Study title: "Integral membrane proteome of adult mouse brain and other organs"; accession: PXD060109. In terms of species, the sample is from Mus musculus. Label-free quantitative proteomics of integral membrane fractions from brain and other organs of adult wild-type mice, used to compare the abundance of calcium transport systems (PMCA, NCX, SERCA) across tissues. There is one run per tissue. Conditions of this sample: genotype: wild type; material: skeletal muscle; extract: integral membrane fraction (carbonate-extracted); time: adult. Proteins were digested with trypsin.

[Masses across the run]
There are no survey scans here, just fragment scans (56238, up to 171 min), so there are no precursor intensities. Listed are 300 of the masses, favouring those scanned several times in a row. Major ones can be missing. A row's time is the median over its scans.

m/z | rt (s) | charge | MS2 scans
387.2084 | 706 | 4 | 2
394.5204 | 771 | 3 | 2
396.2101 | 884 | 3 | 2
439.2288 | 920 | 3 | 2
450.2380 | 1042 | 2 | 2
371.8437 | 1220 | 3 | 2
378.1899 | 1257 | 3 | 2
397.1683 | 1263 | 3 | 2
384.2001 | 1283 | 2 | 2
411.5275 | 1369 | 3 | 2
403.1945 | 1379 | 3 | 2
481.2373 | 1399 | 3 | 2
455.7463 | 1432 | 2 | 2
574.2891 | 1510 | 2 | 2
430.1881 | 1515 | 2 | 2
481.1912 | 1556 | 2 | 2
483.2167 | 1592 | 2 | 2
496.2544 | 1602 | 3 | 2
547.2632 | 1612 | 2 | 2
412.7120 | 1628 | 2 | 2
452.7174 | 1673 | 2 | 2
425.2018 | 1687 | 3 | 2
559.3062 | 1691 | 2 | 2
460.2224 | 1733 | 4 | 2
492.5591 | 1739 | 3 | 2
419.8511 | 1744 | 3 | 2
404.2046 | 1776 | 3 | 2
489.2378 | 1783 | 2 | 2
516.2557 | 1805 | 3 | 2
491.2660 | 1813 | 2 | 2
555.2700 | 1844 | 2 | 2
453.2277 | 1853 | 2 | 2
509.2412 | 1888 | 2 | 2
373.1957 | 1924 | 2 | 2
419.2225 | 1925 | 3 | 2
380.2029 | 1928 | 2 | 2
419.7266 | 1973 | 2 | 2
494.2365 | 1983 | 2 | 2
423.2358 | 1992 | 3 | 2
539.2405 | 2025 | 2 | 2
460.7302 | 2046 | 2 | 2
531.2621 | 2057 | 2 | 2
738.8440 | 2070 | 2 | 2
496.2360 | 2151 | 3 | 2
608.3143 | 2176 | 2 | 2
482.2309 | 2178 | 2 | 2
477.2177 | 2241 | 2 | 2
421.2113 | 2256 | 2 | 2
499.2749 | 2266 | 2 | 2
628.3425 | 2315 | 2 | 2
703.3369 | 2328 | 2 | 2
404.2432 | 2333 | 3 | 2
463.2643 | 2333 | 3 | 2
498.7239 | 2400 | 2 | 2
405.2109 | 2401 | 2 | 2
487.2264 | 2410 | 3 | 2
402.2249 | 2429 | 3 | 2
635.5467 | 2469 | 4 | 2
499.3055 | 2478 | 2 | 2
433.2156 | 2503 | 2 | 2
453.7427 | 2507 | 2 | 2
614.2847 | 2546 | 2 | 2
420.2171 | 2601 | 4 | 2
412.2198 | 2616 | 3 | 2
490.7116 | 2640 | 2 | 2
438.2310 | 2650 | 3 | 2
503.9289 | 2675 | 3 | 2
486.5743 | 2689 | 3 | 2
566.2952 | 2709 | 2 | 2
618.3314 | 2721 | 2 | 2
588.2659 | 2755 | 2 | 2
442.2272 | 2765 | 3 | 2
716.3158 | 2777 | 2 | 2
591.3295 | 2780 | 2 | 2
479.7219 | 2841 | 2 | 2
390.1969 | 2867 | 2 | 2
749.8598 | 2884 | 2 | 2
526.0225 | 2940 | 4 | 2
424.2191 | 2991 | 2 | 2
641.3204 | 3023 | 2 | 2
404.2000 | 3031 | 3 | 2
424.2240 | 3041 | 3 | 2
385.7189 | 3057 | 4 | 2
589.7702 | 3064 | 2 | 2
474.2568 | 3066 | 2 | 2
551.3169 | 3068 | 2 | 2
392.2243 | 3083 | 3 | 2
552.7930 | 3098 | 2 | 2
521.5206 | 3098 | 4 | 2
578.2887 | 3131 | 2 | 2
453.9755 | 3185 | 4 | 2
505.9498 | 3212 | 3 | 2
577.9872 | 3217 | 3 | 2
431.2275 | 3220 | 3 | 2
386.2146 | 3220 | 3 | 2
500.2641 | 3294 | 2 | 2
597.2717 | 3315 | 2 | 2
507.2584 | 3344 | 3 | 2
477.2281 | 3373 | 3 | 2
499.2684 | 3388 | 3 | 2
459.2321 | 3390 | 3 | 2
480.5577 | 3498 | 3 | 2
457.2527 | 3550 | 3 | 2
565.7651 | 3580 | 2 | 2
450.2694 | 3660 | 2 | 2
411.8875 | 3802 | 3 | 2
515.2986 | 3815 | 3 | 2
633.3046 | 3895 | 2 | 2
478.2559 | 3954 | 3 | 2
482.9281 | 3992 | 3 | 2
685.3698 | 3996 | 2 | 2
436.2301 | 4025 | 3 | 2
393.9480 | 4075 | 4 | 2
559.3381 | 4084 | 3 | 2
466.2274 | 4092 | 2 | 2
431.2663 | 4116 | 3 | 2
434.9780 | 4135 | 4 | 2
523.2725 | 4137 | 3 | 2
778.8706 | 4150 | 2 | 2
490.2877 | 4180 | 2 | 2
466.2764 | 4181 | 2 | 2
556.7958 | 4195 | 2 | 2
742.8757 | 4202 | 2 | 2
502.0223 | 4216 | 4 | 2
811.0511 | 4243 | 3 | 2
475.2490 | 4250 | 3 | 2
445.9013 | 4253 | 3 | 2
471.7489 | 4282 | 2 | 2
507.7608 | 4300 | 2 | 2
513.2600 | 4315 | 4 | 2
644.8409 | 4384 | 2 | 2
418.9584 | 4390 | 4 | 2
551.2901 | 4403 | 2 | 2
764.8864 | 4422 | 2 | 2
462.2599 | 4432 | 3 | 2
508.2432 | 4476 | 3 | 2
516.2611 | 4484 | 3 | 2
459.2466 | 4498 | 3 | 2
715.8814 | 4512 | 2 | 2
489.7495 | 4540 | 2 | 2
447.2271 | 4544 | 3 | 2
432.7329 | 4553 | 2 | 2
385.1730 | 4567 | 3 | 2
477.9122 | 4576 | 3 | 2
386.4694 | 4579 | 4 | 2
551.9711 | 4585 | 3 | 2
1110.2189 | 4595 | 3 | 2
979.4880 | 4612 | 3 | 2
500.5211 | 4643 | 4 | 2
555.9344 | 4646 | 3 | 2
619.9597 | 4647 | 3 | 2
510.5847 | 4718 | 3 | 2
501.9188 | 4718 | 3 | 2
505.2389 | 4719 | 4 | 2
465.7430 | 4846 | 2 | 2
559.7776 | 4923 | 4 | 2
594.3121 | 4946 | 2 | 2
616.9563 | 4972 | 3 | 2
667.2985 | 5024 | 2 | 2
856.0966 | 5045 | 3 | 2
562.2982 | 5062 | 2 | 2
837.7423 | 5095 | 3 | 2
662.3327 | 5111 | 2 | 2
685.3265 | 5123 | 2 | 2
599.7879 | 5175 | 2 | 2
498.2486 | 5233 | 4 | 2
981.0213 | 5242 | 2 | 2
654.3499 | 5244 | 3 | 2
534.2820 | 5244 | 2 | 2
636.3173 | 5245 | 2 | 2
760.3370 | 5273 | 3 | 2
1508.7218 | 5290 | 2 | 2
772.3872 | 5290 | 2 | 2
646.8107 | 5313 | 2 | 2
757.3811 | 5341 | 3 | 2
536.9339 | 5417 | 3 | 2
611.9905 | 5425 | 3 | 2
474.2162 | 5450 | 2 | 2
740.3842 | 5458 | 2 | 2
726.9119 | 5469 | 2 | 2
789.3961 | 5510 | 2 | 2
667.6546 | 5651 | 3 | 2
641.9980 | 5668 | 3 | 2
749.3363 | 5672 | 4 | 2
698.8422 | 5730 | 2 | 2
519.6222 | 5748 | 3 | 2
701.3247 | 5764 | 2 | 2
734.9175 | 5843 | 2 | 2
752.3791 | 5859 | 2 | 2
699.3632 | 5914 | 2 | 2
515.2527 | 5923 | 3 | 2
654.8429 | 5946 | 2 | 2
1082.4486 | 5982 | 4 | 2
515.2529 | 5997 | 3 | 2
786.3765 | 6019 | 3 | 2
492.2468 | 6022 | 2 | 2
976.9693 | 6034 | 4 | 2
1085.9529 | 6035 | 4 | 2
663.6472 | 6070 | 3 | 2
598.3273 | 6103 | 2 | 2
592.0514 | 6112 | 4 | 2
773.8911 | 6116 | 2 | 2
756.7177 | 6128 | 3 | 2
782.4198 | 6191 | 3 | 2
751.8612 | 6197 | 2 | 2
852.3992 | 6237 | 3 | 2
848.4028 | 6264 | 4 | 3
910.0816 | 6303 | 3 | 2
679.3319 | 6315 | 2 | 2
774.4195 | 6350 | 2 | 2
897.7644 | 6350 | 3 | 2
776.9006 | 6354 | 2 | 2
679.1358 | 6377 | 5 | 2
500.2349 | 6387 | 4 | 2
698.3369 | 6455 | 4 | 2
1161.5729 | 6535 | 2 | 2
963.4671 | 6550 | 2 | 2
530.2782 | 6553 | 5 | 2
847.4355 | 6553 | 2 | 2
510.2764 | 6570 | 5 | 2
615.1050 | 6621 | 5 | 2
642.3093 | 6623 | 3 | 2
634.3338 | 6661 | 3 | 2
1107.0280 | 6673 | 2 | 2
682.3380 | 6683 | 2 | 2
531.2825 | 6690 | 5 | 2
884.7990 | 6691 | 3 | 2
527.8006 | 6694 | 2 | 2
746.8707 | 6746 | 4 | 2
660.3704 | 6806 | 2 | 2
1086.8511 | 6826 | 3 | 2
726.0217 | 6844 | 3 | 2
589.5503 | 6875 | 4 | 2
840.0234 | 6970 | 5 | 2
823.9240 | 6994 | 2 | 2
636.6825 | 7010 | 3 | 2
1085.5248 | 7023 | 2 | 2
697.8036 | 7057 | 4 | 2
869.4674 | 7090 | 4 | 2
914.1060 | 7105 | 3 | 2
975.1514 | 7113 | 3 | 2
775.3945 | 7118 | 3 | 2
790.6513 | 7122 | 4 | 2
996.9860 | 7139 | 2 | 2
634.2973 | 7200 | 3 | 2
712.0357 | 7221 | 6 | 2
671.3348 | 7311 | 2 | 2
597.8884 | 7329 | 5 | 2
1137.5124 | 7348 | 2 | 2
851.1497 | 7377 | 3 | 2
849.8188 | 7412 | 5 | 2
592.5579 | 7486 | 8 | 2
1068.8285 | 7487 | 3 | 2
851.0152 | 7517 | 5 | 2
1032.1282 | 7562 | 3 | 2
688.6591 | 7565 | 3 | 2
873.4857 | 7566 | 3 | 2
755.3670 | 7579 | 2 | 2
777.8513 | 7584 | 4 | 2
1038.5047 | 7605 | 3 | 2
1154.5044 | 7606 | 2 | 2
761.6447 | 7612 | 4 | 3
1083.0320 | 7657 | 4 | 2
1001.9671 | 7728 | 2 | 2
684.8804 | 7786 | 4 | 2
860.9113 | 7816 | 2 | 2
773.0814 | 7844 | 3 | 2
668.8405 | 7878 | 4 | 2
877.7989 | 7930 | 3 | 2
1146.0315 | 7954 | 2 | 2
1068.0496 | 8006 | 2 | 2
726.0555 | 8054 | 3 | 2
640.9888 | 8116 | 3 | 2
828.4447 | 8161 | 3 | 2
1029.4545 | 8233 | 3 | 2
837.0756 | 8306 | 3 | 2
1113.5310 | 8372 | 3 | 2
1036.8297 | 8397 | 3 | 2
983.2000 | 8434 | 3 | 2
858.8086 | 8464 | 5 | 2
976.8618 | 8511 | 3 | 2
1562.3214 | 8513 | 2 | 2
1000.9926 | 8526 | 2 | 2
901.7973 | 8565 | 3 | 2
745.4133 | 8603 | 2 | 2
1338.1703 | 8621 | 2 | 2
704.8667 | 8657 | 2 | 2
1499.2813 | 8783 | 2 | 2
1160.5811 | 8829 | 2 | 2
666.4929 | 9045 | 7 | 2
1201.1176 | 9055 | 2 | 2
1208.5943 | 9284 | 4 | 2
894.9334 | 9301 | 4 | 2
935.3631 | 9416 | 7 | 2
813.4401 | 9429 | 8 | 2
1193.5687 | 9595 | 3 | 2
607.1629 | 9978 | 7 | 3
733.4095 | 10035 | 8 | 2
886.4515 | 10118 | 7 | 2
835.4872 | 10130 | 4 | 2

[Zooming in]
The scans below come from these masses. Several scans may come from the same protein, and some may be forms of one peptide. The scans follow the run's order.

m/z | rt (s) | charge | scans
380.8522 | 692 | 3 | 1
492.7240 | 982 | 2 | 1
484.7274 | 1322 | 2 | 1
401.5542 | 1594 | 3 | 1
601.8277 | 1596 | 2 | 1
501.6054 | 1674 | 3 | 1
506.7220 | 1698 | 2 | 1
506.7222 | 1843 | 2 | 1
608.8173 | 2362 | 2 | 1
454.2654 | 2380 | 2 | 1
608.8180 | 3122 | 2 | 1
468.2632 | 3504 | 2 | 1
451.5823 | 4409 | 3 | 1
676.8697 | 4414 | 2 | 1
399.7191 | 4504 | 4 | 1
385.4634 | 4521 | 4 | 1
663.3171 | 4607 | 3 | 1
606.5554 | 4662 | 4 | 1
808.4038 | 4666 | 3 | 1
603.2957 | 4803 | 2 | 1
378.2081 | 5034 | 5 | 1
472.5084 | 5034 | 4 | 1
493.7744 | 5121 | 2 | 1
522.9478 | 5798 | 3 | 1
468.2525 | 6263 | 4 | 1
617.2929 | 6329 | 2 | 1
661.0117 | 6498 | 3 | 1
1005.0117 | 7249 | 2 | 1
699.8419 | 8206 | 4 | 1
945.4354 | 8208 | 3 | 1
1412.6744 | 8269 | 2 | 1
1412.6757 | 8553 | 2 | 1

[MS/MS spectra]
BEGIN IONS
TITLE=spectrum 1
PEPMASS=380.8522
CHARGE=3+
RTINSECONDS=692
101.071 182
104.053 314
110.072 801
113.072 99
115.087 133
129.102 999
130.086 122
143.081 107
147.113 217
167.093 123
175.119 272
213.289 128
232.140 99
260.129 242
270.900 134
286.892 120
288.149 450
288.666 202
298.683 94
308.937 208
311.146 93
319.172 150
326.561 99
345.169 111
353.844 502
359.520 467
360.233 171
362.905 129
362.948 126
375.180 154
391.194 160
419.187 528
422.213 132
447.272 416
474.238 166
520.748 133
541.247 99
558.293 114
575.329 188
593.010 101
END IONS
Matched peaks: y1+ = 147.113; y3+ = 360.233; y4+ = 447.272; y5+ = 575.329; b2+ = 288.149; b3+ = 419.187; y1-H2O+ = 129.102; y1-NH3+ = 130.086; y5-NH3+ = 558.293; a3+ = 391.194; prec-CH4SO+++ = 359.520; prec-NH3+++ = 375.180; Imm-Q = 101.071; Imm-M = 104.053
Plausible peptides:
#1 RMMM[Oxidation]QSGRK (confidence 95%)

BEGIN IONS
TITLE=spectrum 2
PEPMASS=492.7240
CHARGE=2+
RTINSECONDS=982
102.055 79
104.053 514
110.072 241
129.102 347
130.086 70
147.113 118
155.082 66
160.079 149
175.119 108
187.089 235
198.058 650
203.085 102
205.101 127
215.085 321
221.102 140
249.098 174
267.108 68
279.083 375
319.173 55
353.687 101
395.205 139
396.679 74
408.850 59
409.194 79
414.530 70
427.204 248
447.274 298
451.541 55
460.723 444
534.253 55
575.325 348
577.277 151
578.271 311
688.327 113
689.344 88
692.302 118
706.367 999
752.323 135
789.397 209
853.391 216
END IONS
Matched peaks: y1+ = 147.113; y5+ = 575.325; y6+ = 706.367; y6++ = 353.687; y7++ = 427.204; b2+ = 279.083; y1-H2O+ = 129.102; y1-NH3+ = 130.086; y6-NH3+ = 689.344; y7-CH4SO++ = 395.205; b2-CH4SO+ = 215.085; prec-CH4SO++ = 460.723; Imm-M = 104.053
Plausible peptides:
#1 MM[Oxidation]MQSGRK (confidence 98%)

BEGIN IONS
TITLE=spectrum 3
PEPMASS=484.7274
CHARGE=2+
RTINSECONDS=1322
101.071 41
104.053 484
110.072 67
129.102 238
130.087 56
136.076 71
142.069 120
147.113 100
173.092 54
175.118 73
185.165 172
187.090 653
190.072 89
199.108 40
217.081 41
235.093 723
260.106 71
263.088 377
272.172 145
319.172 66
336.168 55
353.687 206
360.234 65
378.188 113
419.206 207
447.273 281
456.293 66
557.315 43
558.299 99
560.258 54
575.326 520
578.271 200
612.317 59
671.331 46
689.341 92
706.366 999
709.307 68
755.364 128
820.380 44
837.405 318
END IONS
Compared with scan 2, this peptide measures about 15.99 Da lighter. Shared peaks include scan 2's y1+, y5+, y6+ and y6++. Moved by the same mass, divided by the ion's charge: scan 2's b2+ to 263.088, y7++ to 419.206.
Matched peaks: y1+ = 147.113; y3+ = 360.234; y5+ = 575.326; y6+ = 706.366; y6++ = 353.687; y7+ = 837.405; y7++ = 419.206; b2+ = 263.088; y1-H2O+ = 129.102; y1-NH3+ = 130.087; y5-H2O+ = 557.315; y5-NH3+ = 558.299; y6-NH3+ = 689.341; y7-NH3+ = 820.380; a2+ = 235.093; internal MQ = 260.106; Imm-Q = 101.071; Imm-M = 104.053
Plausible peptides:
#1 MMMQSGRK (confidence 99%)

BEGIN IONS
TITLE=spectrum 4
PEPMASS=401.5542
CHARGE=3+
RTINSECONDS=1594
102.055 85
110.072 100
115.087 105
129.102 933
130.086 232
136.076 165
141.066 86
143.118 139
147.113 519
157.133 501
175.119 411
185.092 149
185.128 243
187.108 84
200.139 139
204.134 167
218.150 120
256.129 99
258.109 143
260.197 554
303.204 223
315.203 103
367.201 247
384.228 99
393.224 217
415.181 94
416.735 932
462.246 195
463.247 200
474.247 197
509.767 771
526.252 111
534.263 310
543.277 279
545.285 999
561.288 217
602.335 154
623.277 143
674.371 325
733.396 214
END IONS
Matched peaks: y1+ = 175.119; y5+ = 534.263; y7+ = 733.396; y7++ = 367.201; y8++ = 416.735; y9++ = 474.247; y10++ = 509.767; y11++ = 545.285; b2+ = 185.128; a2+ = 157.133; internal GK[Methyl] = 200.139; internal AAD = 258.109
Plausible peptides:
#1 LAADVGK[Methyl]GSSQR (confidence 90%)

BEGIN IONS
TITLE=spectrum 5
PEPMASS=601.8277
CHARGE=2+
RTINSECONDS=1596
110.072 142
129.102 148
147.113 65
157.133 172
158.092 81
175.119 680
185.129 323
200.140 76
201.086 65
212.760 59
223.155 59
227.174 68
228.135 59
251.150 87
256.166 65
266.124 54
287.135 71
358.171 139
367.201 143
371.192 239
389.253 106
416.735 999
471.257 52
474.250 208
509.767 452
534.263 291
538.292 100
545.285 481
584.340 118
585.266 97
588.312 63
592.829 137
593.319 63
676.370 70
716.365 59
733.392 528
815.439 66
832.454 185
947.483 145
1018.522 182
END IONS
Same neutral mass as scan 4, in a different charge state and at about the same time. The peaks in common include scan 4's y1+, y5+, y7+, y7++, y8++, y9++, y10++ and y11++.
Matched peaks: y1+ = 175.119; y5+ = 534.263; y6+ = 676.370; y7+ = 733.392; y7++ = 367.201; y8+ = 832.454; y8++ = 416.735; y9+ = 947.483; y9++ = 474.250; y10+ = 1018.522; y10++ = 509.767; y11++ = 545.285; b2+ = 185.129; b3+ = 256.166; b4+ = 371.192; y1-NH3+ = 158.092; y7-NH3+ = 716.365; y8-NH3+ = 815.439; a2+ = 157.133; prec-H2O++ = 592.829; prec-NH3++ = 593.319; internal GK[Methyl] = 200.140
Plausible peptides:
#1 LAADVGK[Methyl]GSSQR (confidence 90%)

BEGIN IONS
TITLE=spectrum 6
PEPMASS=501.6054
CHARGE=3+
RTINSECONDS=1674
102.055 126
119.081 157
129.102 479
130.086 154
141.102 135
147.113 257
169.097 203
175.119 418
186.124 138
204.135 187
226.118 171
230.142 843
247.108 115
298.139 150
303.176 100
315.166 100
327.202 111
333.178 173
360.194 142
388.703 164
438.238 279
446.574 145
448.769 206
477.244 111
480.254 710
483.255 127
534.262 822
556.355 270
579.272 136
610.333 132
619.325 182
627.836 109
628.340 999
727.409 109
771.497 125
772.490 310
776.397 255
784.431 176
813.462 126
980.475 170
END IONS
Matched peaks: y1+ = 175.119; y2+ = 303.176; y4+ = 477.244; y5+ = 534.262; y6++ = 360.194; y7+ = 776.397; y7++ = 388.703; y8++ = 438.238; b3++ = 186.124; b6+ = 628.340; b7+ = 727.409; b8+ = 784.431; b6-H2O+ = 610.333
Plausible peptides:
#1 TRLAADVGK[Carbamidomethyl]GSSQR (confidence 90%)

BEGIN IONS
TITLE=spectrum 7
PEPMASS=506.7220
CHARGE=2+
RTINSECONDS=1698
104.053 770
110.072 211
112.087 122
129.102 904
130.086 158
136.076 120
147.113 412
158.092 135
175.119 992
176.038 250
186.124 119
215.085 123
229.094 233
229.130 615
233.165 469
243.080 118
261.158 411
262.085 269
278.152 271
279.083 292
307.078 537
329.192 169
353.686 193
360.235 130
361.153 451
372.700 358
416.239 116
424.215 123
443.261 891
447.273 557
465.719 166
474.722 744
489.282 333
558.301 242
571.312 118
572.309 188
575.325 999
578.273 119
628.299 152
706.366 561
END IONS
Compared with scan 2, this peptide measures about 28.00 Da heavier. The peaks in common include that scan's y1+, y5+, y6+ and y6++. Shifted by that mass: scan 2's b2+ to 307.078.
Matched peaks: y1+ = 147.113; y3+ = 360.235; y5+ = 575.325; y6+ = 706.366; y6++ = 353.686; b1+ = 176.038; b2+ = 307.078; y1-H2O+ = 129.102; y1-NH3+ = 130.086; y5-NH3+ = 558.301; b2-CH4SO+ = 243.080; a2+ = 279.083; prec-CH4SO++ = 474.722; Imm-M = 104.053; Imm-R-NH3 = 112.087
Plausible peptides:
#1 [Formyl]-M[Oxidation]MMQSGRK (confidence 60%)
#2 [Formyl]-MM[Oxidation]MQSGRK (confidence 30%)
Same sequence; the site is what is uncertain.

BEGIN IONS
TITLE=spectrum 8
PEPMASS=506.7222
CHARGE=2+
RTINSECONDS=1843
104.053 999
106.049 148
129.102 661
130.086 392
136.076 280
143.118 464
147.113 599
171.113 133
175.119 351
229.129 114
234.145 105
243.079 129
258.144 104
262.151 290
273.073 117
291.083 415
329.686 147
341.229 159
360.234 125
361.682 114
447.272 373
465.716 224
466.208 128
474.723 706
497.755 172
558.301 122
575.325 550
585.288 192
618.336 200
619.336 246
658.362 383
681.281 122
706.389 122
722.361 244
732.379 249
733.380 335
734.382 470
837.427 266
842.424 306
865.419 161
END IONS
Relative to scan 3, this peptide measures about 43.99 Da heavier. Shared peaks include scan 3's y1+, y3+ and y5+.
Matched peaks: y1+ = 147.113; y3+ = 360.234; y5+ = 575.325; y6+ = 722.361; y6++ = 361.682; b2+ = 291.083; y1-H2O+ = 129.102; y1-NH3+ = 130.086; y5-NH3+ = 558.301; y6-CH4SO+ = 658.362; y6-CH4SO++ = 329.686; b2-H2O+ = 273.073; prec-CH4SO++ = 474.723; Imm-M = 104.053
Plausible peptides:
#1 [Formyl]-MMM[Oxidation]QSGRK (confidence 80%)
#2 something unlisted (confidence 20%)

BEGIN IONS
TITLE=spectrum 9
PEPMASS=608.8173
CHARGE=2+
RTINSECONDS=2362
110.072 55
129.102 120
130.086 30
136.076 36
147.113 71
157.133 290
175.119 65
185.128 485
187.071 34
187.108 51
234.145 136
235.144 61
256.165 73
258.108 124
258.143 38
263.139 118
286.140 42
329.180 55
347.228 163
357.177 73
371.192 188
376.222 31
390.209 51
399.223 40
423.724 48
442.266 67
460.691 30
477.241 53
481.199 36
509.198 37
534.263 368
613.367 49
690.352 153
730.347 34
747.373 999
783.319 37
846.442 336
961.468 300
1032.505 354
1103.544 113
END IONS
Relative to scan 5, this peptide measures about 13.98 Da heavier. The peaks in common include that scan's b2+, b3+, b4+, y1+ and y5+. Shifted by that mass, divided by the ion's charge: scan 5's y6+ to 690.352, y7+ to 747.373, y8+ to 846.442, y8++ to 423.724, y9+ to 961.468.
Matched peaks: y1+ = 175.119; y3+ = 390.209; y4+ = 477.241; y5+ = 534.263; y6+ = 690.352; y7+ = 747.373; y8+ = 846.442; y8++ = 423.724; y9+ = 961.468; y10+ = 1032.505; y11+ = 1103.544; b2+ = 185.128; b3+ = 256.165; b4+ = 371.192; y7-NH3+ = 730.347; a2+ = 157.133; internal AD = 187.071; internal AAD = 258.108; internal ADV = 286.140; internal AADV = 357.177
Plausible peptides:
#1 LAADVGK[Formyl]GSSQR (confidence 90%)

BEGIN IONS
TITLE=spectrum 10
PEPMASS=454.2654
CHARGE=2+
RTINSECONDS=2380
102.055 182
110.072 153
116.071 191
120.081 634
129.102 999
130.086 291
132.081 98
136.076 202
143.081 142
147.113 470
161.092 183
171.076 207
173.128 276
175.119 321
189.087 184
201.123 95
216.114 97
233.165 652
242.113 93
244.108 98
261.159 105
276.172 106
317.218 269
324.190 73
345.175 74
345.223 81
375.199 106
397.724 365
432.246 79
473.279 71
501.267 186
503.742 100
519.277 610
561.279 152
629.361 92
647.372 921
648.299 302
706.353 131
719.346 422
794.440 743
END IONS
Matched peaks: y1+ = 147.113; y3+ = 317.218; y4+ = 432.246; y5+ = 519.277; y6+ = 647.372; y6++ = 324.190; y7+ = 794.440; y7++ = 397.724; b2+ = 261.159; y1-H2O+ = 129.102; y1-NH3+ = 130.086; y5-H2O+ = 501.267; y6-H2O+ = 629.361; a2+ = 233.165; internal FK = 276.172; Imm-F = 120.081
Plausible peptides:
#1 IFKSDGLK (confidence 99%)

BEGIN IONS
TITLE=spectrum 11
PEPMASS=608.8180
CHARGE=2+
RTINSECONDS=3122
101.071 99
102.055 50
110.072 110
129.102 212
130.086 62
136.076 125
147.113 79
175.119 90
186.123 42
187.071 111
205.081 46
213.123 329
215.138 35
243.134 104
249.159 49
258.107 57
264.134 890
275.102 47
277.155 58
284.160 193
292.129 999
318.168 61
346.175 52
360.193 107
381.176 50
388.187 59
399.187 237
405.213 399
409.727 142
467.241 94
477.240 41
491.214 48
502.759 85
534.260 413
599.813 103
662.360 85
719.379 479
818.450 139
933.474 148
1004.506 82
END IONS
The same precursor as scan 9, but 13 min later. A modification may sit on another residue here, which would move the fragments between the two sites. Recurring here: scan 9's y1+, y4+ and y5+.
Matched peaks: y1+ = 175.119; y4+ = 477.240; y5+ = 534.260; y6+ = 662.360; y7+ = 719.379; y7++ = 360.193; y8+ = 818.450; y8++ = 409.727; y9+ = 933.474; y9++ = 467.241; y10+ = 1004.506; y10++ = 502.759; b2+ = 213.123; b3+ = 284.160; b4+ = 399.187; b4-H2O+ = 381.176; b9-H2O++ = 405.213; prec-H2O++ = 599.813; internal GK = 186.123; internal AD = 187.071; internal AAD = 258.107; Imm-Q = 101.071
Plausible peptides:
#1 [Formyl]-LAADVGKGSSQR (confidence 85%)
#2 something unlisted (confidence 15%)

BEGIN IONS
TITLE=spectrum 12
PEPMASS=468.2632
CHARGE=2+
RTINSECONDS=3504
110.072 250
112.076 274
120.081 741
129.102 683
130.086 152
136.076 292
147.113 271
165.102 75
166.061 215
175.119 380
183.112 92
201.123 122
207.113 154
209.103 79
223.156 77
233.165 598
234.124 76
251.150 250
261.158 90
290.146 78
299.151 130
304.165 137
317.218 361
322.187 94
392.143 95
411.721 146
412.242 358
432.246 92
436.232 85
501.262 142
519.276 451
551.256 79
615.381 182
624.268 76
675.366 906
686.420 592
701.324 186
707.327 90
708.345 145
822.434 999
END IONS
Against scan 10, this peptide measures about 28.00 Da heavier. Recurring here: that scan's b2+, y1+, y3+, y4+ and y5+. Moved by the same mass, divided by the ion's charge: scan 10's y6+ to 675.366, y7+ to 822.434, y7++ to 411.721.
Matched peaks: y1+ = 147.113; y3+ = 317.218; y4+ = 432.246; y5+ = 519.276; y6+ = 675.366; y7+ = 822.434; y7++ = 411.721; b2+ = 261.158; y1-H2O+ = 129.102; y1-NH3+ = 130.086; y5-H2O+ = 501.262; a2+ = 233.165; internal FK[Formyl] = 304.165; Imm-F = 120.081
Plausible peptides:
#1 IFK[Formyl]SDGLK (confidence 90%)

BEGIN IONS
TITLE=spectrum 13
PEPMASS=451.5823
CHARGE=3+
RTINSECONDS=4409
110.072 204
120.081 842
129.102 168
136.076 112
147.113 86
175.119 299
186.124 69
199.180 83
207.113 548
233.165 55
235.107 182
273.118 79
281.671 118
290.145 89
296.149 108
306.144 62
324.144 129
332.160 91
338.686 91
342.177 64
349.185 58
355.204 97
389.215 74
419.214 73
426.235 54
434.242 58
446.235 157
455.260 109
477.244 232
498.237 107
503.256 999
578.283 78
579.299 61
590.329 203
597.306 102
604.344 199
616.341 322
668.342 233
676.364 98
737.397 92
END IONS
Matched peaks: y1+ = 175.119; y2+ = 290.145; y3+ = 389.215; y4+ = 446.235; y5+ = 503.256; y6+ = 616.341; b2+ = 349.185; b3+ = 477.244; b4+ = 590.329; b5+ = 737.397; y2-NH3+ = 273.118; b2-NH3+ = 332.160; Imm-F = 120.081; Imm-Y = 136.076
Plausible peptides:
#1 YK[Carbamidomethyl]QIFLGGVDR (confidence 50%)
#2 [Carbamidomethyl]-YKQIFLGGVDR (confidence 25%)
#3 something unlisted (confidence 25%)
Same sequence; the site is what is uncertain.

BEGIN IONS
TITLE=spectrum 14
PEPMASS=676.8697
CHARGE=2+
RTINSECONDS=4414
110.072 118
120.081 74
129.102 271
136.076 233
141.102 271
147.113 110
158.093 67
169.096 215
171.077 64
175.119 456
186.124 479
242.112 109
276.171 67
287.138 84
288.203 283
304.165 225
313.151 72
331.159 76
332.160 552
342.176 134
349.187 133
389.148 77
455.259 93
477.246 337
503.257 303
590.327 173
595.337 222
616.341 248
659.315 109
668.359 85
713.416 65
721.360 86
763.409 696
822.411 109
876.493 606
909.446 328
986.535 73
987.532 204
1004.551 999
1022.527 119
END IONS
Matched peaks: y1+ = 175.119; y5+ = 503.257; y6+ = 616.341; y7+ = 763.409; y8+ = 876.493; y9+ = 1004.551; y10++ = 595.337; b2+ = 349.187; b3+ = 477.246; b4+ = 590.327; y1-NH3+ = 158.093; y9-H2O+ = 986.535; y9-NH3+ = 987.532; b2-NH3+ = 332.160; prec-NH3++ = 668.359; Imm-F = 120.081; Imm-Y = 136.076
Plausible peptides:
#1 YK[Carbamidomethyl]QIFLGGVDR (confidence 85%)
#2 something unlisted (confidence 15%)

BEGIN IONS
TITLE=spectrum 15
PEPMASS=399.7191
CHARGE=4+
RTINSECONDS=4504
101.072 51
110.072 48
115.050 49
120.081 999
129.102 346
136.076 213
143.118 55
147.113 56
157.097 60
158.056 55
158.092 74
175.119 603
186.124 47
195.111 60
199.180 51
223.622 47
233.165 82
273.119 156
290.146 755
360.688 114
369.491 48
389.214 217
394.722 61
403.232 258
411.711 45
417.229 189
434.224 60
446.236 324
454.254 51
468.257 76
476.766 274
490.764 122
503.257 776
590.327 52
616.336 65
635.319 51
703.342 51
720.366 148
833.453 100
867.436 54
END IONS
Matched peaks: y1+ = 175.119; y2+ = 290.146; y3+ = 389.214; y3++ = 195.111; y4+ = 446.236; y4++ = 223.622; y5+ = 503.257; y6+ = 616.336; b5+ = 720.366; b5++ = 360.688; b6+ = 833.453; b6++ = 417.229; b7++ = 490.764; y1-NH3+ = 158.092; y2-NH3+ = 273.119; b5-NH3+ = 703.342; internal GG = 115.050; internal GV-CO = 129.102; internal GV = 157.097; Imm-Q = 101.072; Imm-F = 120.081; Imm-Y = 136.076
Plausible peptides:
#1 [Carbamidomethyl]-DKYKQIFLGGVDR (confidence 35%)
#2 DK[Carbamidomethyl]YKQIFLGGVDR (confidence 20%)
#3 DKYK[Carbamidomethyl]QIFLGGVDR (confidence 15%)
#4 something unlisted (confidence 30%)
Same sequence; the site is what is uncertain.

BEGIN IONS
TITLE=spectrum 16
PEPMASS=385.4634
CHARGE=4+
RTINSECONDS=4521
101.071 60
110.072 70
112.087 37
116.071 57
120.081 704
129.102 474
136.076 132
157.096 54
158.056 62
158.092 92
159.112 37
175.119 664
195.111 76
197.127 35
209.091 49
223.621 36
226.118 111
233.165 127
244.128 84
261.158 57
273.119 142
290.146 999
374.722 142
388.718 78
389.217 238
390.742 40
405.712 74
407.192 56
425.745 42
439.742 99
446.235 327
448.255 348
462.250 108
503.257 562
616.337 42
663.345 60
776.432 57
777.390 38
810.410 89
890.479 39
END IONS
Against scan 14, this peptide measures about 186.10 Da heavier. The peaks in common include scan 14's y1+, y5+ and y6+. Shifted by that mass: scan 14's b3+ to 663.345 (b5+ here), b4+ to 776.432 (b6+ here).
Matched peaks: y1+ = 175.119; y2+ = 290.146; y3+ = 389.217; y3++ = 195.111; y4+ = 446.235; y4++ = 223.621; y5+ = 503.257; y6+ = 616.337; b2+ = 244.128; b3+ = 407.192; b5+ = 663.345; b6+ = 776.432; b6++ = 388.718; b7++ = 462.250; y1-NH3+ = 158.092; y2-NH3+ = 273.119; b2-H2O+ = 226.118; internal GV-CO = 129.102; internal GV = 157.096; internal IF-CO = 233.165; internal IF = 261.158; Imm-Q = 101.071; Imm-R-NH3 = 112.087; Imm-F = 120.081; Imm-Y = 136.076
Plausible peptides:
#1 DKYKQIFLGGVDR (confidence 98%)

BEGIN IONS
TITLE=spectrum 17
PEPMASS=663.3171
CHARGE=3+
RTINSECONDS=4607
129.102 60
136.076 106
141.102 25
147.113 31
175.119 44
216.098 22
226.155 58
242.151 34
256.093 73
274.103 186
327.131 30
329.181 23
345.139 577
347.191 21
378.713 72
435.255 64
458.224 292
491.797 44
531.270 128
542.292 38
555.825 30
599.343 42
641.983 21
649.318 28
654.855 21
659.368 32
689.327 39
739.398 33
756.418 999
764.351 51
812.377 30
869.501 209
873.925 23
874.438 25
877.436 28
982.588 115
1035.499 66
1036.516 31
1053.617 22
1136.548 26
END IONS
Matched peaks: y1+ = 147.113; y4+ = 649.318; y5+ = 764.351; y6+ = 877.436; y8+ = 1035.499; y9+ = 1136.548; b5+ = 542.292; b6+ = 689.327; y1-H2O+ = 129.102; prec-CH4SO+++ = 641.983; Imm-Y = 136.076
Plausible peptides:
#1 K[Carbamidomethyl]GADIM[Oxidation]YTGTLDC[Carbamidomethyl]WRK (confidence 15%)
#2 KGAD[Carbamidomethyl]IM[Oxidation]YTGTLDC[Carbamidomethyl]WRK (confidence 15%)
#3 [Carbamidomethyl]-KGADIM[Oxidation]YTGTLDC[Carbamidomethyl]WRK (confidence 5%)
#4 something unlisted (confidence 65%)
Same sequence; the site is what is uncertain.

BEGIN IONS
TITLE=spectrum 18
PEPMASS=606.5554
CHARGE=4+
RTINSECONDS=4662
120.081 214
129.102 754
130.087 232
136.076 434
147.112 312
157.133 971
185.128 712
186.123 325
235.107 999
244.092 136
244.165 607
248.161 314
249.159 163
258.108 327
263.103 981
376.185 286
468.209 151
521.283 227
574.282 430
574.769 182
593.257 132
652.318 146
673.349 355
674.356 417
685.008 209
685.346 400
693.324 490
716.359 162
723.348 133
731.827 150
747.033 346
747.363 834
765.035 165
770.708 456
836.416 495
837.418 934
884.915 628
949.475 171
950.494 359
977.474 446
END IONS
Matched peaks: y1+ = 147.112; y2+ = 248.161; y4+ = 521.283; y6+ = 693.324; y9+ = 977.474; y16++ = 884.915; y19+++ = 685.008; y20+++ = 723.348; y21+++ = 747.033; y22+++ = 770.708; b2+ = 185.128; y1-H2O+ = 129.102; y1-NH3+ = 130.087; a2+ = 157.133; internal AAD = 258.108; Imm-F = 120.081; y19+++ isotope = 685.346; y21+++ isotope = 747.363
Plausible peptides:
#1 LAADVGKGSSQREFNGLGDC[Carbamidomethyl]LTK (confidence 90%)
Likely also present: DFIYVSQDPK, charge 2, m/z 606.30; its peaks: y2+ = 244.165; b2+ = 263.103; b3+ = 376.185; y5+ = 574.282; y6+ = 673.349; y7+ = 836.416

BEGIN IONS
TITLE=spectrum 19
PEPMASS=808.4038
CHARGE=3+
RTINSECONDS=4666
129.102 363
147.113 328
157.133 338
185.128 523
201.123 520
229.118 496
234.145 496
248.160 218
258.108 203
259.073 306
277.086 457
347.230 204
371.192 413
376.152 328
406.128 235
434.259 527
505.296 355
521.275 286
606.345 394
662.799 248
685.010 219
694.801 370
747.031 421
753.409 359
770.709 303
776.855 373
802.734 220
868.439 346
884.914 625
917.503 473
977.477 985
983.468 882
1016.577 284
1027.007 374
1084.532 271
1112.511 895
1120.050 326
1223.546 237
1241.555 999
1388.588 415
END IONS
The same neutral mass as scan 18, in a different charge state and at about the same time. Shared peaks include scan 18's b2+, y1+, y2+, y4+, y9+, y16++, y21+++ and y22+++.
Matched peaks: y1+ = 147.113; y2+ = 248.160; y4+ = 521.275; y9+ = 977.477; y16++ = 884.914; y19++ = 1027.007; y20++ = 1084.532; y21++ = 1120.050; y21+++ = 747.031; y22+++ = 770.709; b2+ = 185.128; b4+ = 371.192; y1-H2O+ = 129.102; a2+ = 157.133; prec-NH3+++ = 802.734; internal AAD = 258.108
Plausible peptides:
#1 LAADVGKGSSQREFNGLGDC[Carbamidomethyl]LTK (confidence 90%)

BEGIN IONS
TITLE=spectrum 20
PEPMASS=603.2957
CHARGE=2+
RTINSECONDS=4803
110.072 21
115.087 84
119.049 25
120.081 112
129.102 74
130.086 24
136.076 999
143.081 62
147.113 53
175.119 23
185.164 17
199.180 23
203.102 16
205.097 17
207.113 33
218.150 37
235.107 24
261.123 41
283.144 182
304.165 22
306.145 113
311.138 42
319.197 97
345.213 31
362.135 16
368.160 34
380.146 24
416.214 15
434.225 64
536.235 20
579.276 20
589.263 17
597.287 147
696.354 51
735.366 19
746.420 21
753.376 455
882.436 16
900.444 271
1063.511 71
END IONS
Matched peaks: y1+ = 147.113; y2+ = 218.150; y3+ = 319.197; y4+ = 434.225; y5+ = 597.287; y6+ = 696.354; y7+ = 753.376; y8+ = 900.444; y9+ = 1063.511; b2+ = 143.081; b3+ = 306.145; y1-H2O+ = 129.102; y1-NH3+ = 130.086; y4-H2O+ = 416.214; y5-H2O+ = 579.276; y7-H2O+ = 735.366; y8-H2O+ = 882.436; a2+ = 115.087; internal FG = 205.097; internal AY-CO = 207.113; internal AY = 235.107; internal YF-CO = 283.144; internal FGV = 304.165; internal YF = 311.138; internal YDT-H2O = 362.135; internal YFG = 368.160; internal YDT = 380.146; Imm-F = 120.081; Imm-Y = 136.076
Plausible peptides:
#1 AAYFGVYDTAK (confidence 99%)

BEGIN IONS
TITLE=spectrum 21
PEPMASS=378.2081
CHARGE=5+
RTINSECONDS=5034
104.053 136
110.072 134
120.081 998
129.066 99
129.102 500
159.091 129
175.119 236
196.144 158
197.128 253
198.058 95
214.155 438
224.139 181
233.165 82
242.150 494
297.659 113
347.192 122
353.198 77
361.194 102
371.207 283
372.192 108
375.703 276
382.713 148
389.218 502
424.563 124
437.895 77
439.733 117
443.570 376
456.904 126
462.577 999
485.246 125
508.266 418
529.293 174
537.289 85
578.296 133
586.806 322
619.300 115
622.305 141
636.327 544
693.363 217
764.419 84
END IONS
Matched peaks: y1+ = 175.119; y2+ = 361.194; y3+ = 508.266; y4+ = 636.327; y5+ = 764.419; y5++ = 382.713; y7++ = 529.293; y7+++ = 353.198; y8++ = 586.806; y9+++ = 424.563; y10+++ = 443.570; y11++ = 693.363; y11+++ = 462.577; b2+ = 242.150; b3+ = 389.218; y4-NH3+ = 619.300; y8-NH3++ = 578.296; b2-H2O+ = 224.139; b3-H2O+ = 371.207; b3-NH3+ = 372.192; a2+ = 214.155; internal DRHK = 537.289; Imm-H = 110.072; Imm-F = 120.081; Imm-W = 159.091
Plausible peptides:
#1 QIFLGGVDRHKQFWR (confidence 99%)

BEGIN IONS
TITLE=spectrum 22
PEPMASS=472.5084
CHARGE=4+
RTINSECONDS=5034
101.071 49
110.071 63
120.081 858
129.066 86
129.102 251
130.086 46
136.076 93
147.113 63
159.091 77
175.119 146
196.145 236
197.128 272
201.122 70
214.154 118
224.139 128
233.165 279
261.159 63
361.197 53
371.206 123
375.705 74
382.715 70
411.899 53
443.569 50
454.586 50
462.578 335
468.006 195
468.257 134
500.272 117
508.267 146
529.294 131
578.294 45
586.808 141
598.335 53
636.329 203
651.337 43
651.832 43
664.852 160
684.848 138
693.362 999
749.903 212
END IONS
The same neutral mass as scan 21, at another charge and at about the same time. Shared peaks include scan 21's y3+, y4+, y5++, y7++, y8++, y10+++, y11++ and y11+++.
Matched peaks: y1+ = 175.119; y2+ = 361.197; y3+ = 508.267; y4+ = 636.329; y5++ = 382.715; y7++ = 529.294; y8++ = 586.808; y10++ = 664.852; y10+++ = 443.569; y11++ = 693.362; y11+++ = 462.578; y12++ = 749.903; y12+++ = 500.272; y8-NH3++ = 578.294; y11-NH3++ = 684.848; b2-H2O+ = 224.139; b3-H2O+ = 371.206; b6-H2O+ = 598.335; a1+ = 101.071; a2+ = 214.154; prec-H2O++++ = 468.006; prec-NH3++++ = 468.257; internal IF-CO = 233.165; internal IF = 261.159; Imm-H = 110.071; Imm-F = 120.081; Imm-W = 159.091
Plausible peptides:
#1 QIFLGGVDRHKQFWR (confidence 99%)

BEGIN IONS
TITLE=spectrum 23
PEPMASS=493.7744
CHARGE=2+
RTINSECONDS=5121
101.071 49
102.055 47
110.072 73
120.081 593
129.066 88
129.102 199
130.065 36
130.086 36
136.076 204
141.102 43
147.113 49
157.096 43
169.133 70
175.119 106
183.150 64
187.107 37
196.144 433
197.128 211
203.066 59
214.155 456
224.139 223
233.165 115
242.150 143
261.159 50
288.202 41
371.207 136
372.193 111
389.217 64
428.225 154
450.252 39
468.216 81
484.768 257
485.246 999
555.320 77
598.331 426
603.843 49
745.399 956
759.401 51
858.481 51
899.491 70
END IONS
Against scan 21, this peptide measures about 900.47 Da lighter. Shared peaks include scan 21's b2+, b3+ and y1+.
Matched peaks: y1+ = 175.119; y3+ = 371.207; y4+ = 428.225; y5+ = 485.246; y6+ = 598.331; y7+ = 745.399; y8+ = 858.481; b2+ = 242.150; b3+ = 389.217; y5-NH3+ = 468.216; b2-H2O+ = 224.139; b3-NH3+ = 372.193; a1+ = 101.071; a2+ = 214.155; prec-H2O++ = 484.768; internal GV-CO = 129.102; internal GV = 157.096; internal IF-CO = 233.165; internal IF = 261.159; Imm-F = 120.081
Plausible peptides:
#1 QIFLGGVD[Dehydrated]R (confidence 90%)

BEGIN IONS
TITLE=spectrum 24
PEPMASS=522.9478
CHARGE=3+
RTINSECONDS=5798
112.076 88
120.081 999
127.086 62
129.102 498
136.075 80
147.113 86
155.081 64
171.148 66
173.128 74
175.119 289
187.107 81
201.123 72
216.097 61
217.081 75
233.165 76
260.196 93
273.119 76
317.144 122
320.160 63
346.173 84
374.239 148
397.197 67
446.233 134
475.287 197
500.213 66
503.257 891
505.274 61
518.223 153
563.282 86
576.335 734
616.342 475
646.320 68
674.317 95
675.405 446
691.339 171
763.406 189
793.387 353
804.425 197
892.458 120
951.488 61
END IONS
Relative to scan 16, the neutral mass is about 28.00 Da heavier. Shared peaks include scan 16's y1+, y4+, y5+ and y6+. Shifted by that mass: that scan's b5+ to 691.339, b6+ to 804.425.
Matched peaks: y1+ = 175.119; y4+ = 446.233; y5+ = 503.257; y6+ = 616.342; y7+ = 763.406; b4+ = 563.282; b5+ = 691.339; b5++ = 346.173; b6+ = 804.425; b7+ = 951.488; y2-NH3+ = 273.119; b5-NH3+ = 674.317; Imm-F = 120.081; Imm-Y = 136.075
Plausible peptides:
#1 [Formyl]-DKYKQIFLGGVDR (confidence 50%)
#2 DKYK[Formyl]QIFLGGVDR (confidence 30%)
#3 DK[Formyl]YKQIFLGGVDR (confidence 5%)
Same sequence; the site is what is uncertain.

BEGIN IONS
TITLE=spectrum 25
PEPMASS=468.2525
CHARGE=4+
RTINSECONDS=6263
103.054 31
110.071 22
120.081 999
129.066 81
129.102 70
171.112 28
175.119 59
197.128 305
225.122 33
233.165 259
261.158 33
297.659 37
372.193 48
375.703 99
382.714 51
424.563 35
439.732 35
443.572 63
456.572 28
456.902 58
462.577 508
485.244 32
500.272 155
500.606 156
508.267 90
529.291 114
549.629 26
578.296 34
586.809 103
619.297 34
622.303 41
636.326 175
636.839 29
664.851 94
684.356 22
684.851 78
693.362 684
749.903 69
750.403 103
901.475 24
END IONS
Relative to scan 21, this peptide measures about 17.02 Da lighter. Shared peaks include that scan's y4+, y5++, y7++, y8++, y9+++, y10+++, y11++ and y11+++. Shifted by that mass: scan 21's b2+ to 225.122, b3+ to 372.193.
Matched peaks: y1+ = 175.119; y3+ = 508.267; y4+ = 636.326; y5++ = 382.714; y6+ = 901.475; y7++ = 529.291; y8++ = 586.809; y9+++ = 424.563; y10++ = 664.851; y10+++ = 443.572; y11++ = 693.362; y11+++ = 462.577; y12++ = 749.903; y12+++ = 500.272; b2+ = 225.122; b3+ = 372.193; y4-NH3+ = 619.297; y8-NH3++ = 578.296; y11-H2O++ = 684.356; y11-NH3++ = 684.851; a2+ = 197.128; internal LG = 171.112; internal IF-CO = 233.165; internal IF = 261.158; Imm-H = 110.071; Imm-F = 120.081; y12+++ isotope = 500.606; y12++ isotope = 750.403
Plausible peptides:
#1 [Gln->pyro-Glu]-QIFLGGVDRHKQFWR (confidence 99%)

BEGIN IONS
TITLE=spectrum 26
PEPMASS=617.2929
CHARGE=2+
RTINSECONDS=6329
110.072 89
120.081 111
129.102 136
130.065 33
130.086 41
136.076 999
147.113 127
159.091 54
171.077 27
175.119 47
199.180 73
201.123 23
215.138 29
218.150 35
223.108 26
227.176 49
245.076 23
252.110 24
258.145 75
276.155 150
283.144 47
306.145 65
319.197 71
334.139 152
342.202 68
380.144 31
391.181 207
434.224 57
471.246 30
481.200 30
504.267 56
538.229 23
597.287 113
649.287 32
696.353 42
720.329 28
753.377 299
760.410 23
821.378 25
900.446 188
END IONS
Relative to scan 20, this peptide measures about 27.99 Da heavier. Recurring here: scan 20's y1+, y2+, y3+, y4+, y5+, y6+, y7+ and y8+. Shifted by that mass: that scan's b2+ to 171.077, b3+ to 334.139.
Matched peaks: y1+ = 147.113; y2+ = 218.150; y3+ = 319.197; y4+ = 434.224; y5+ = 597.287; y6+ = 696.353; y7+ = 753.377; y8+ = 900.446; b2+ = 171.077; b3+ = 334.139; b5+ = 538.229; y1-H2O+ = 129.102; y1-NH3+ = 130.086; y2-NH3+ = 201.123; a3+ = 306.145; internal YDT = 380.144; Imm-F = 120.081; Imm-Y = 136.076
Plausible peptides:
#1 [Formyl]-AAYFGVYDTAK (confidence 90%)

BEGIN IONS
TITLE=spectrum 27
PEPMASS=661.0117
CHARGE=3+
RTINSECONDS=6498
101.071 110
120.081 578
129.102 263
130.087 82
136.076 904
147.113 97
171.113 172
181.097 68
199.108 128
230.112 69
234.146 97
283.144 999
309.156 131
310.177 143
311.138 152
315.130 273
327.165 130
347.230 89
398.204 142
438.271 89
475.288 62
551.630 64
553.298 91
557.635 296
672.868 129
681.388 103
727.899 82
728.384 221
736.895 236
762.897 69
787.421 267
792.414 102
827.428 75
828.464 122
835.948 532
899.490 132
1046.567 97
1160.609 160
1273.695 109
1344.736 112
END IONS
Matched peaks: y1+ = 147.113; y2+ = 310.177; y3+ = 438.271; y4+ = 553.298; y5+ = 681.388; y6+ = 828.464; y7+ = 899.490; y8+ = 1046.567; y9+ = 1160.609; y10+ = 1273.695; y11+ = 1344.736; y11++ = 672.868; y12++ = 736.895; y13++ = 787.421; y14++ = 835.948; y14+++ = 557.635; b2+ = 311.138; y1-H2O+ = 129.102; y1-NH3+ = 130.087; y12-H2O++ = 727.899; y12-NH3++ = 728.384; b14-H2O++ = 827.428; a2+ = 283.144; internal PT-CO = 171.113; internal PT-H2O = 181.097; internal PT = 199.108; internal TQ = 230.112; internal PTQ-H2O = 309.156; internal PTQ = 327.165; internal PTQA = 398.204; Imm-Q = 101.071; Imm-F = 120.081; Imm-Y = 136.076
Plausible peptides:
#1 YFPTQALNFAFKDKYK (confidence 99%)

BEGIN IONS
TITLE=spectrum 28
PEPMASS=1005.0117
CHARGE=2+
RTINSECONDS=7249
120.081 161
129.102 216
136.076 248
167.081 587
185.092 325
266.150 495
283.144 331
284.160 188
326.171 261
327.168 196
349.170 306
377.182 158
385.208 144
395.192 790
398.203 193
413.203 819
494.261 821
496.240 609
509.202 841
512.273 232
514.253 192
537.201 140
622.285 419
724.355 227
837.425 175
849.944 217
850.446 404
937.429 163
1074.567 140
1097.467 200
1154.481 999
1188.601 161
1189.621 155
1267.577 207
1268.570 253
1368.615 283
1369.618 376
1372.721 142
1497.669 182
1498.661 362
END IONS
Matched peaks: y8+ = 1074.567; y9+ = 1188.601; y11+ = 1372.721; y14++ = 849.944; y1-H2O+ = 129.102; a2+ = 283.144; Imm-F = 120.081; Imm-Y = 136.076; y14++ isotope = 850.446
Plausible peptides:
#1 YFPTQALNFAFK[Formyl]DKYK (confidence 15%)
#2 YFPTQALNFAFKDK[Formyl]YK (confidence 10%)
#3 YFPTQALNFAFKDKYK[Formyl] (confidence 10%)
#4 something unlisted (confidence 65%)
Same sequence; the site is what is uncertain.

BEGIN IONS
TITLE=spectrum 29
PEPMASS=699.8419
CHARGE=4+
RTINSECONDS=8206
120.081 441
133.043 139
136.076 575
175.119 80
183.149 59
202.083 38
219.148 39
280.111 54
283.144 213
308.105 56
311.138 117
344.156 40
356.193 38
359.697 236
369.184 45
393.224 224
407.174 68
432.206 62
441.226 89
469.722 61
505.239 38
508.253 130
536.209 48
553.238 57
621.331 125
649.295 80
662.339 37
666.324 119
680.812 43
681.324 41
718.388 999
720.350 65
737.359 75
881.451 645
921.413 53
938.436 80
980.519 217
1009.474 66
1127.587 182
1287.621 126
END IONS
Matched peaks: y1+ = 175.119; y3+ = 393.224; y4+ = 508.253; y5+ = 621.331; y6+ = 718.388; y6++ = 359.697; y7+ = 881.451; y7++ = 441.226; y8+ = 980.519; y9+ = 1127.587; y10+ = 1287.621; b2+ = 311.138; b5+ = 553.238; b6+ = 666.324; b7+ = 737.359; b10+ = 938.436; b11+ = 1009.474; b5-NH3+ = 536.209; b6-NH3+ = 649.295; b10-NH3+ = 921.413; a2+ = 283.144; internal SGG = 202.083; internal C[Carbamidomethyl]F-CO = 280.111; internal C[Carbamidomethyl]F = 308.105; internal AGNL = 356.193; internal C[Carbamidomethyl]FV = 407.174; Imm-F = 120.081; Imm-C(cam) = 133.043; Imm-Y = 136.076
Plausible peptides:
#1 YFAGNLASGGAAGATSLC[Carbamidomethyl]FVYPLDFAR (confidence 99%)

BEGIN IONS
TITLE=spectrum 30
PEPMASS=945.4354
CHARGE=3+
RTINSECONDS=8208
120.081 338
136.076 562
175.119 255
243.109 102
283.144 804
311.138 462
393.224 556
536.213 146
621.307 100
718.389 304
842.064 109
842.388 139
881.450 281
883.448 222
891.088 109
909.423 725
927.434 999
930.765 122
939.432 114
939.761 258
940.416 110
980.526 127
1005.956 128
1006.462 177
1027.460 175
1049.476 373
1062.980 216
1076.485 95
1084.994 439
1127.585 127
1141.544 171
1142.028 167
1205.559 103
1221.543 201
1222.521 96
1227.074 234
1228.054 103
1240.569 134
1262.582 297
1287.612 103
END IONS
Matched peaks: no assignments
Plausible peptides: unidentified

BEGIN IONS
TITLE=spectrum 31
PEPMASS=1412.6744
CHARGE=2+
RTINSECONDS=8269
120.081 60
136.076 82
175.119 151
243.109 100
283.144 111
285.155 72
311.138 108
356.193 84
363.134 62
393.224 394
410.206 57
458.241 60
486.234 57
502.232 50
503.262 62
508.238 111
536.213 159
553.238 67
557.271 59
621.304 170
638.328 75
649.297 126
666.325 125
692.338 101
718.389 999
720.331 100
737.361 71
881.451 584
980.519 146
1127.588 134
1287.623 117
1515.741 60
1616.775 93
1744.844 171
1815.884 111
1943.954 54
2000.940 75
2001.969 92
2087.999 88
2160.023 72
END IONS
Against scan 29, the neutral mass is about 28.00 Da heavier. The peaks in common include scan 29's b7+, y1+, y3+, y6+, y7+, y8+, y9+ and y10+.
Matched peaks: y1+ = 175.119; y3+ = 393.224; y6+ = 718.389; y7+ = 881.451; y8+ = 980.519; y9+ = 1127.588; y10+ = 1287.623; y12+ = 1515.741; y13+ = 1616.775; y15+ = 1744.844; y16+ = 1815.884; y18+ = 1943.954; y19+ = 2000.940; y20+ = 2087.999; b2+ = 311.138; b5+ = 553.238; b6+ = 666.325; b7+ = 737.361; b5-NH3+ = 536.213; b6-NH3+ = 649.297; b7-NH3+ = 720.331; a2+ = 283.144; a6+ = 638.328; internal AGN = 243.109; internal GNL = 285.155; internal AGNL = 356.193; internal FVY = 410.206; Imm-F = 120.081; Imm-Y = 136.076
Plausible peptides:
#1 YFAGNLASGGAAGATS[Formyl]LC[Carbamidomethyl]FVYPLDFAR (confidence 85%)
#2 something unlisted (confidence 15%)

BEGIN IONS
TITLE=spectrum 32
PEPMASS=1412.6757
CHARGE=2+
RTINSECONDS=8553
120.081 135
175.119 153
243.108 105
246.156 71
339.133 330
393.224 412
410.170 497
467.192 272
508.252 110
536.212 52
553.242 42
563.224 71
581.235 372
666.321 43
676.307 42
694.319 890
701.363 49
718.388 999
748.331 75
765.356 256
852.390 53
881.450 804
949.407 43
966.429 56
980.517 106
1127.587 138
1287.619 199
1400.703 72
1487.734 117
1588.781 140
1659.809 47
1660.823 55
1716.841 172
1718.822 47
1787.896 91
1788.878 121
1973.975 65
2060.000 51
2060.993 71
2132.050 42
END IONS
The same precursor as scan 31, but 5 min later. A modification may sit on another residue here, which would move the fragments between the two sites. Shared peaks include that scan's y1+, y3+, y6+, y7+, y8+, y9+ and y10+.
Matched peaks: y1+ = 175.119; y2+ = 246.156; y3+ = 393.224; y4+ = 508.252; y6+ = 718.388; y7+ = 881.450; y8+ = 980.517; y9+ = 1127.587; y10+ = 1287.619; y11+ = 1400.703; y12+ = 1487.734; y13+ = 1588.781; y14+ = 1659.809; y15+ = 1716.841; y20+ = 2060.000; b2+ = 339.133; b3+ = 410.170; b4+ = 467.192; b5+ = 581.235; b6+ = 694.319; b7+ = 765.356; b8+ = 852.390; b10+ = 966.429; y6-NH3+ = 701.363; b5-H2O+ = 563.224; b6-H2O+ = 676.307; b7-NH3+ = 748.331; b10-NH3+ = 949.407; a5+ = 553.242; a6+ = 666.321; internal AGN = 243.108; Imm-F = 120.081; y14+ isotope = 1660.823; y20+ isotope = 2060.993
Plausible peptides:
#1 [Formyl]-YFAGNLASGGAAGATSLC[Carbamidomethyl]FVYPLDFAR (confidence 90%)

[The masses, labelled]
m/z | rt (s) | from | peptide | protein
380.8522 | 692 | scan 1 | RMMM[Oxidation]QSGRK | Slc25a4 (or a close relative)
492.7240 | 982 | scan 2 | MM[Oxidation]MQSGRK | Slc25a4 (or a close relative)
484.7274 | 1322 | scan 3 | MMMQSGRK | Slc25a4 (or a close relative)
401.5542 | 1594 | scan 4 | LAADVGK[Methyl]GSSQR | Slc25a4
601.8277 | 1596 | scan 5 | LAADVGK[Methyl]GSSQR | Slc25a4
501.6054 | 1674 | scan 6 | TRLAADVGK[Carbamidomethyl]GSSQR | Slc25a4
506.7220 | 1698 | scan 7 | [Formyl]-M[Oxidation]MMQSGRK (site uncertain) | Slc25a4 (or a close relative)
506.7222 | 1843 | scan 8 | [Formyl]-MMM[Oxidation]QSGRK (uncertain) | Slc25a4 (or a close relative), if the peptide is right
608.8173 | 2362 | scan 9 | LAADVGK[Formyl]GSSQR | Slc25a4
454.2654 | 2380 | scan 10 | IFKSDGLK | Slc25a4
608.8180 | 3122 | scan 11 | [Formyl]-LAADVGKGSSQR | Slc25a4
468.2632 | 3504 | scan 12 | IFK[Formyl]SDGLK | Slc25a4
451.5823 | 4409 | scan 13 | YK[Carbamidomethyl]QIFLGGVDR (only a guess) | Slc25a4, if the peptide is right
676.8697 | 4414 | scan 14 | YK[Carbamidomethyl]QIFLGGVDR | Slc25a4
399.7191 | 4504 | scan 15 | [Carbamidomethyl]-DKYKQIFLGGVDR (only a guess) | Slc25a4, if the peptide is right
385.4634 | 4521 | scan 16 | DKYKQIFLGGVDR | Slc25a4
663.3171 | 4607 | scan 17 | K[Carbamidomethyl]GADIM[Oxidation]YTGTLDC[Carbamidomethyl]WRK (only a guess) | Slc25a4, if the peptide is right
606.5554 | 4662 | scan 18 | LAADVGKGSSQREFNGLGDC[Carbamidomethyl]LTK | Slc25a4
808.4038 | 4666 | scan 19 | LAADVGKGSSQREFNGLGDC[Carbamidomethyl]LTK | Slc25a4
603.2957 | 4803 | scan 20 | AAYFGVYDTAK | Slc25a4
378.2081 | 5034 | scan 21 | QIFLGGVDRHKQFWR | Slc25a4
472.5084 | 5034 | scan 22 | QIFLGGVDRHKQFWR | Slc25a4
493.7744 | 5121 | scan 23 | QIFLGGVD[Dehydrated]R | Slc25a4
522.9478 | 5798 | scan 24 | [Formyl]-DKYKQIFLGGVDR (site uncertain) | Slc25a4
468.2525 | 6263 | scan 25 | [Gln->pyro-Glu]-QIFLGGVDRHKQFWR | Slc25a4
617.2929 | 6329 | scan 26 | [Formyl]-AAYFGVYDTAK | Slc25a4
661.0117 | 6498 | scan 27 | YFPTQALNFAFKDKYK | Slc25a4 (or a close relative)
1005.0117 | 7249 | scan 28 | YFPTQALNFAFK[Formyl]DKYK (only a guess) | Slc25a4 (or a close relative), if the peptide is right
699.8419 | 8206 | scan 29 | YFAGNLASGGAAGATSLC[Carbamidomethyl]FVYPLDFAR | Slc25a4 (or a close relative)
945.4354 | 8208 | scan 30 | unlabelled | -
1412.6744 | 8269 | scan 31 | YFAGNLASGGAAGATS[Formyl]LC[Carbamidomethyl]FVYPLDFAR | Slc25a4 (or a close relative)
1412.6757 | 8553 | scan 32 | [Formyl]-YFAGNLASGGAAGATSLC[Carbamidomethyl]FVYPLDFAR | Slc25a4 (or a close relative)

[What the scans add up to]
- Scans 1, 2, 3, 4, 5, 6, 7, 9, 10, 11, 12, 14, 16, 18, 19, 20, 21, 22, 23, 24, 25, 26, 27, 29, 31 and 32: 13 peptides of ADP/ATP translocase 1 (Slc25a4, P48962). These scans cover residues 81-171, 189-199 and 237-245 of its 298 residues. 4 of the peptides could also come from a close relative. Scans 8, 13, 15, 17 and 28 may belong here too.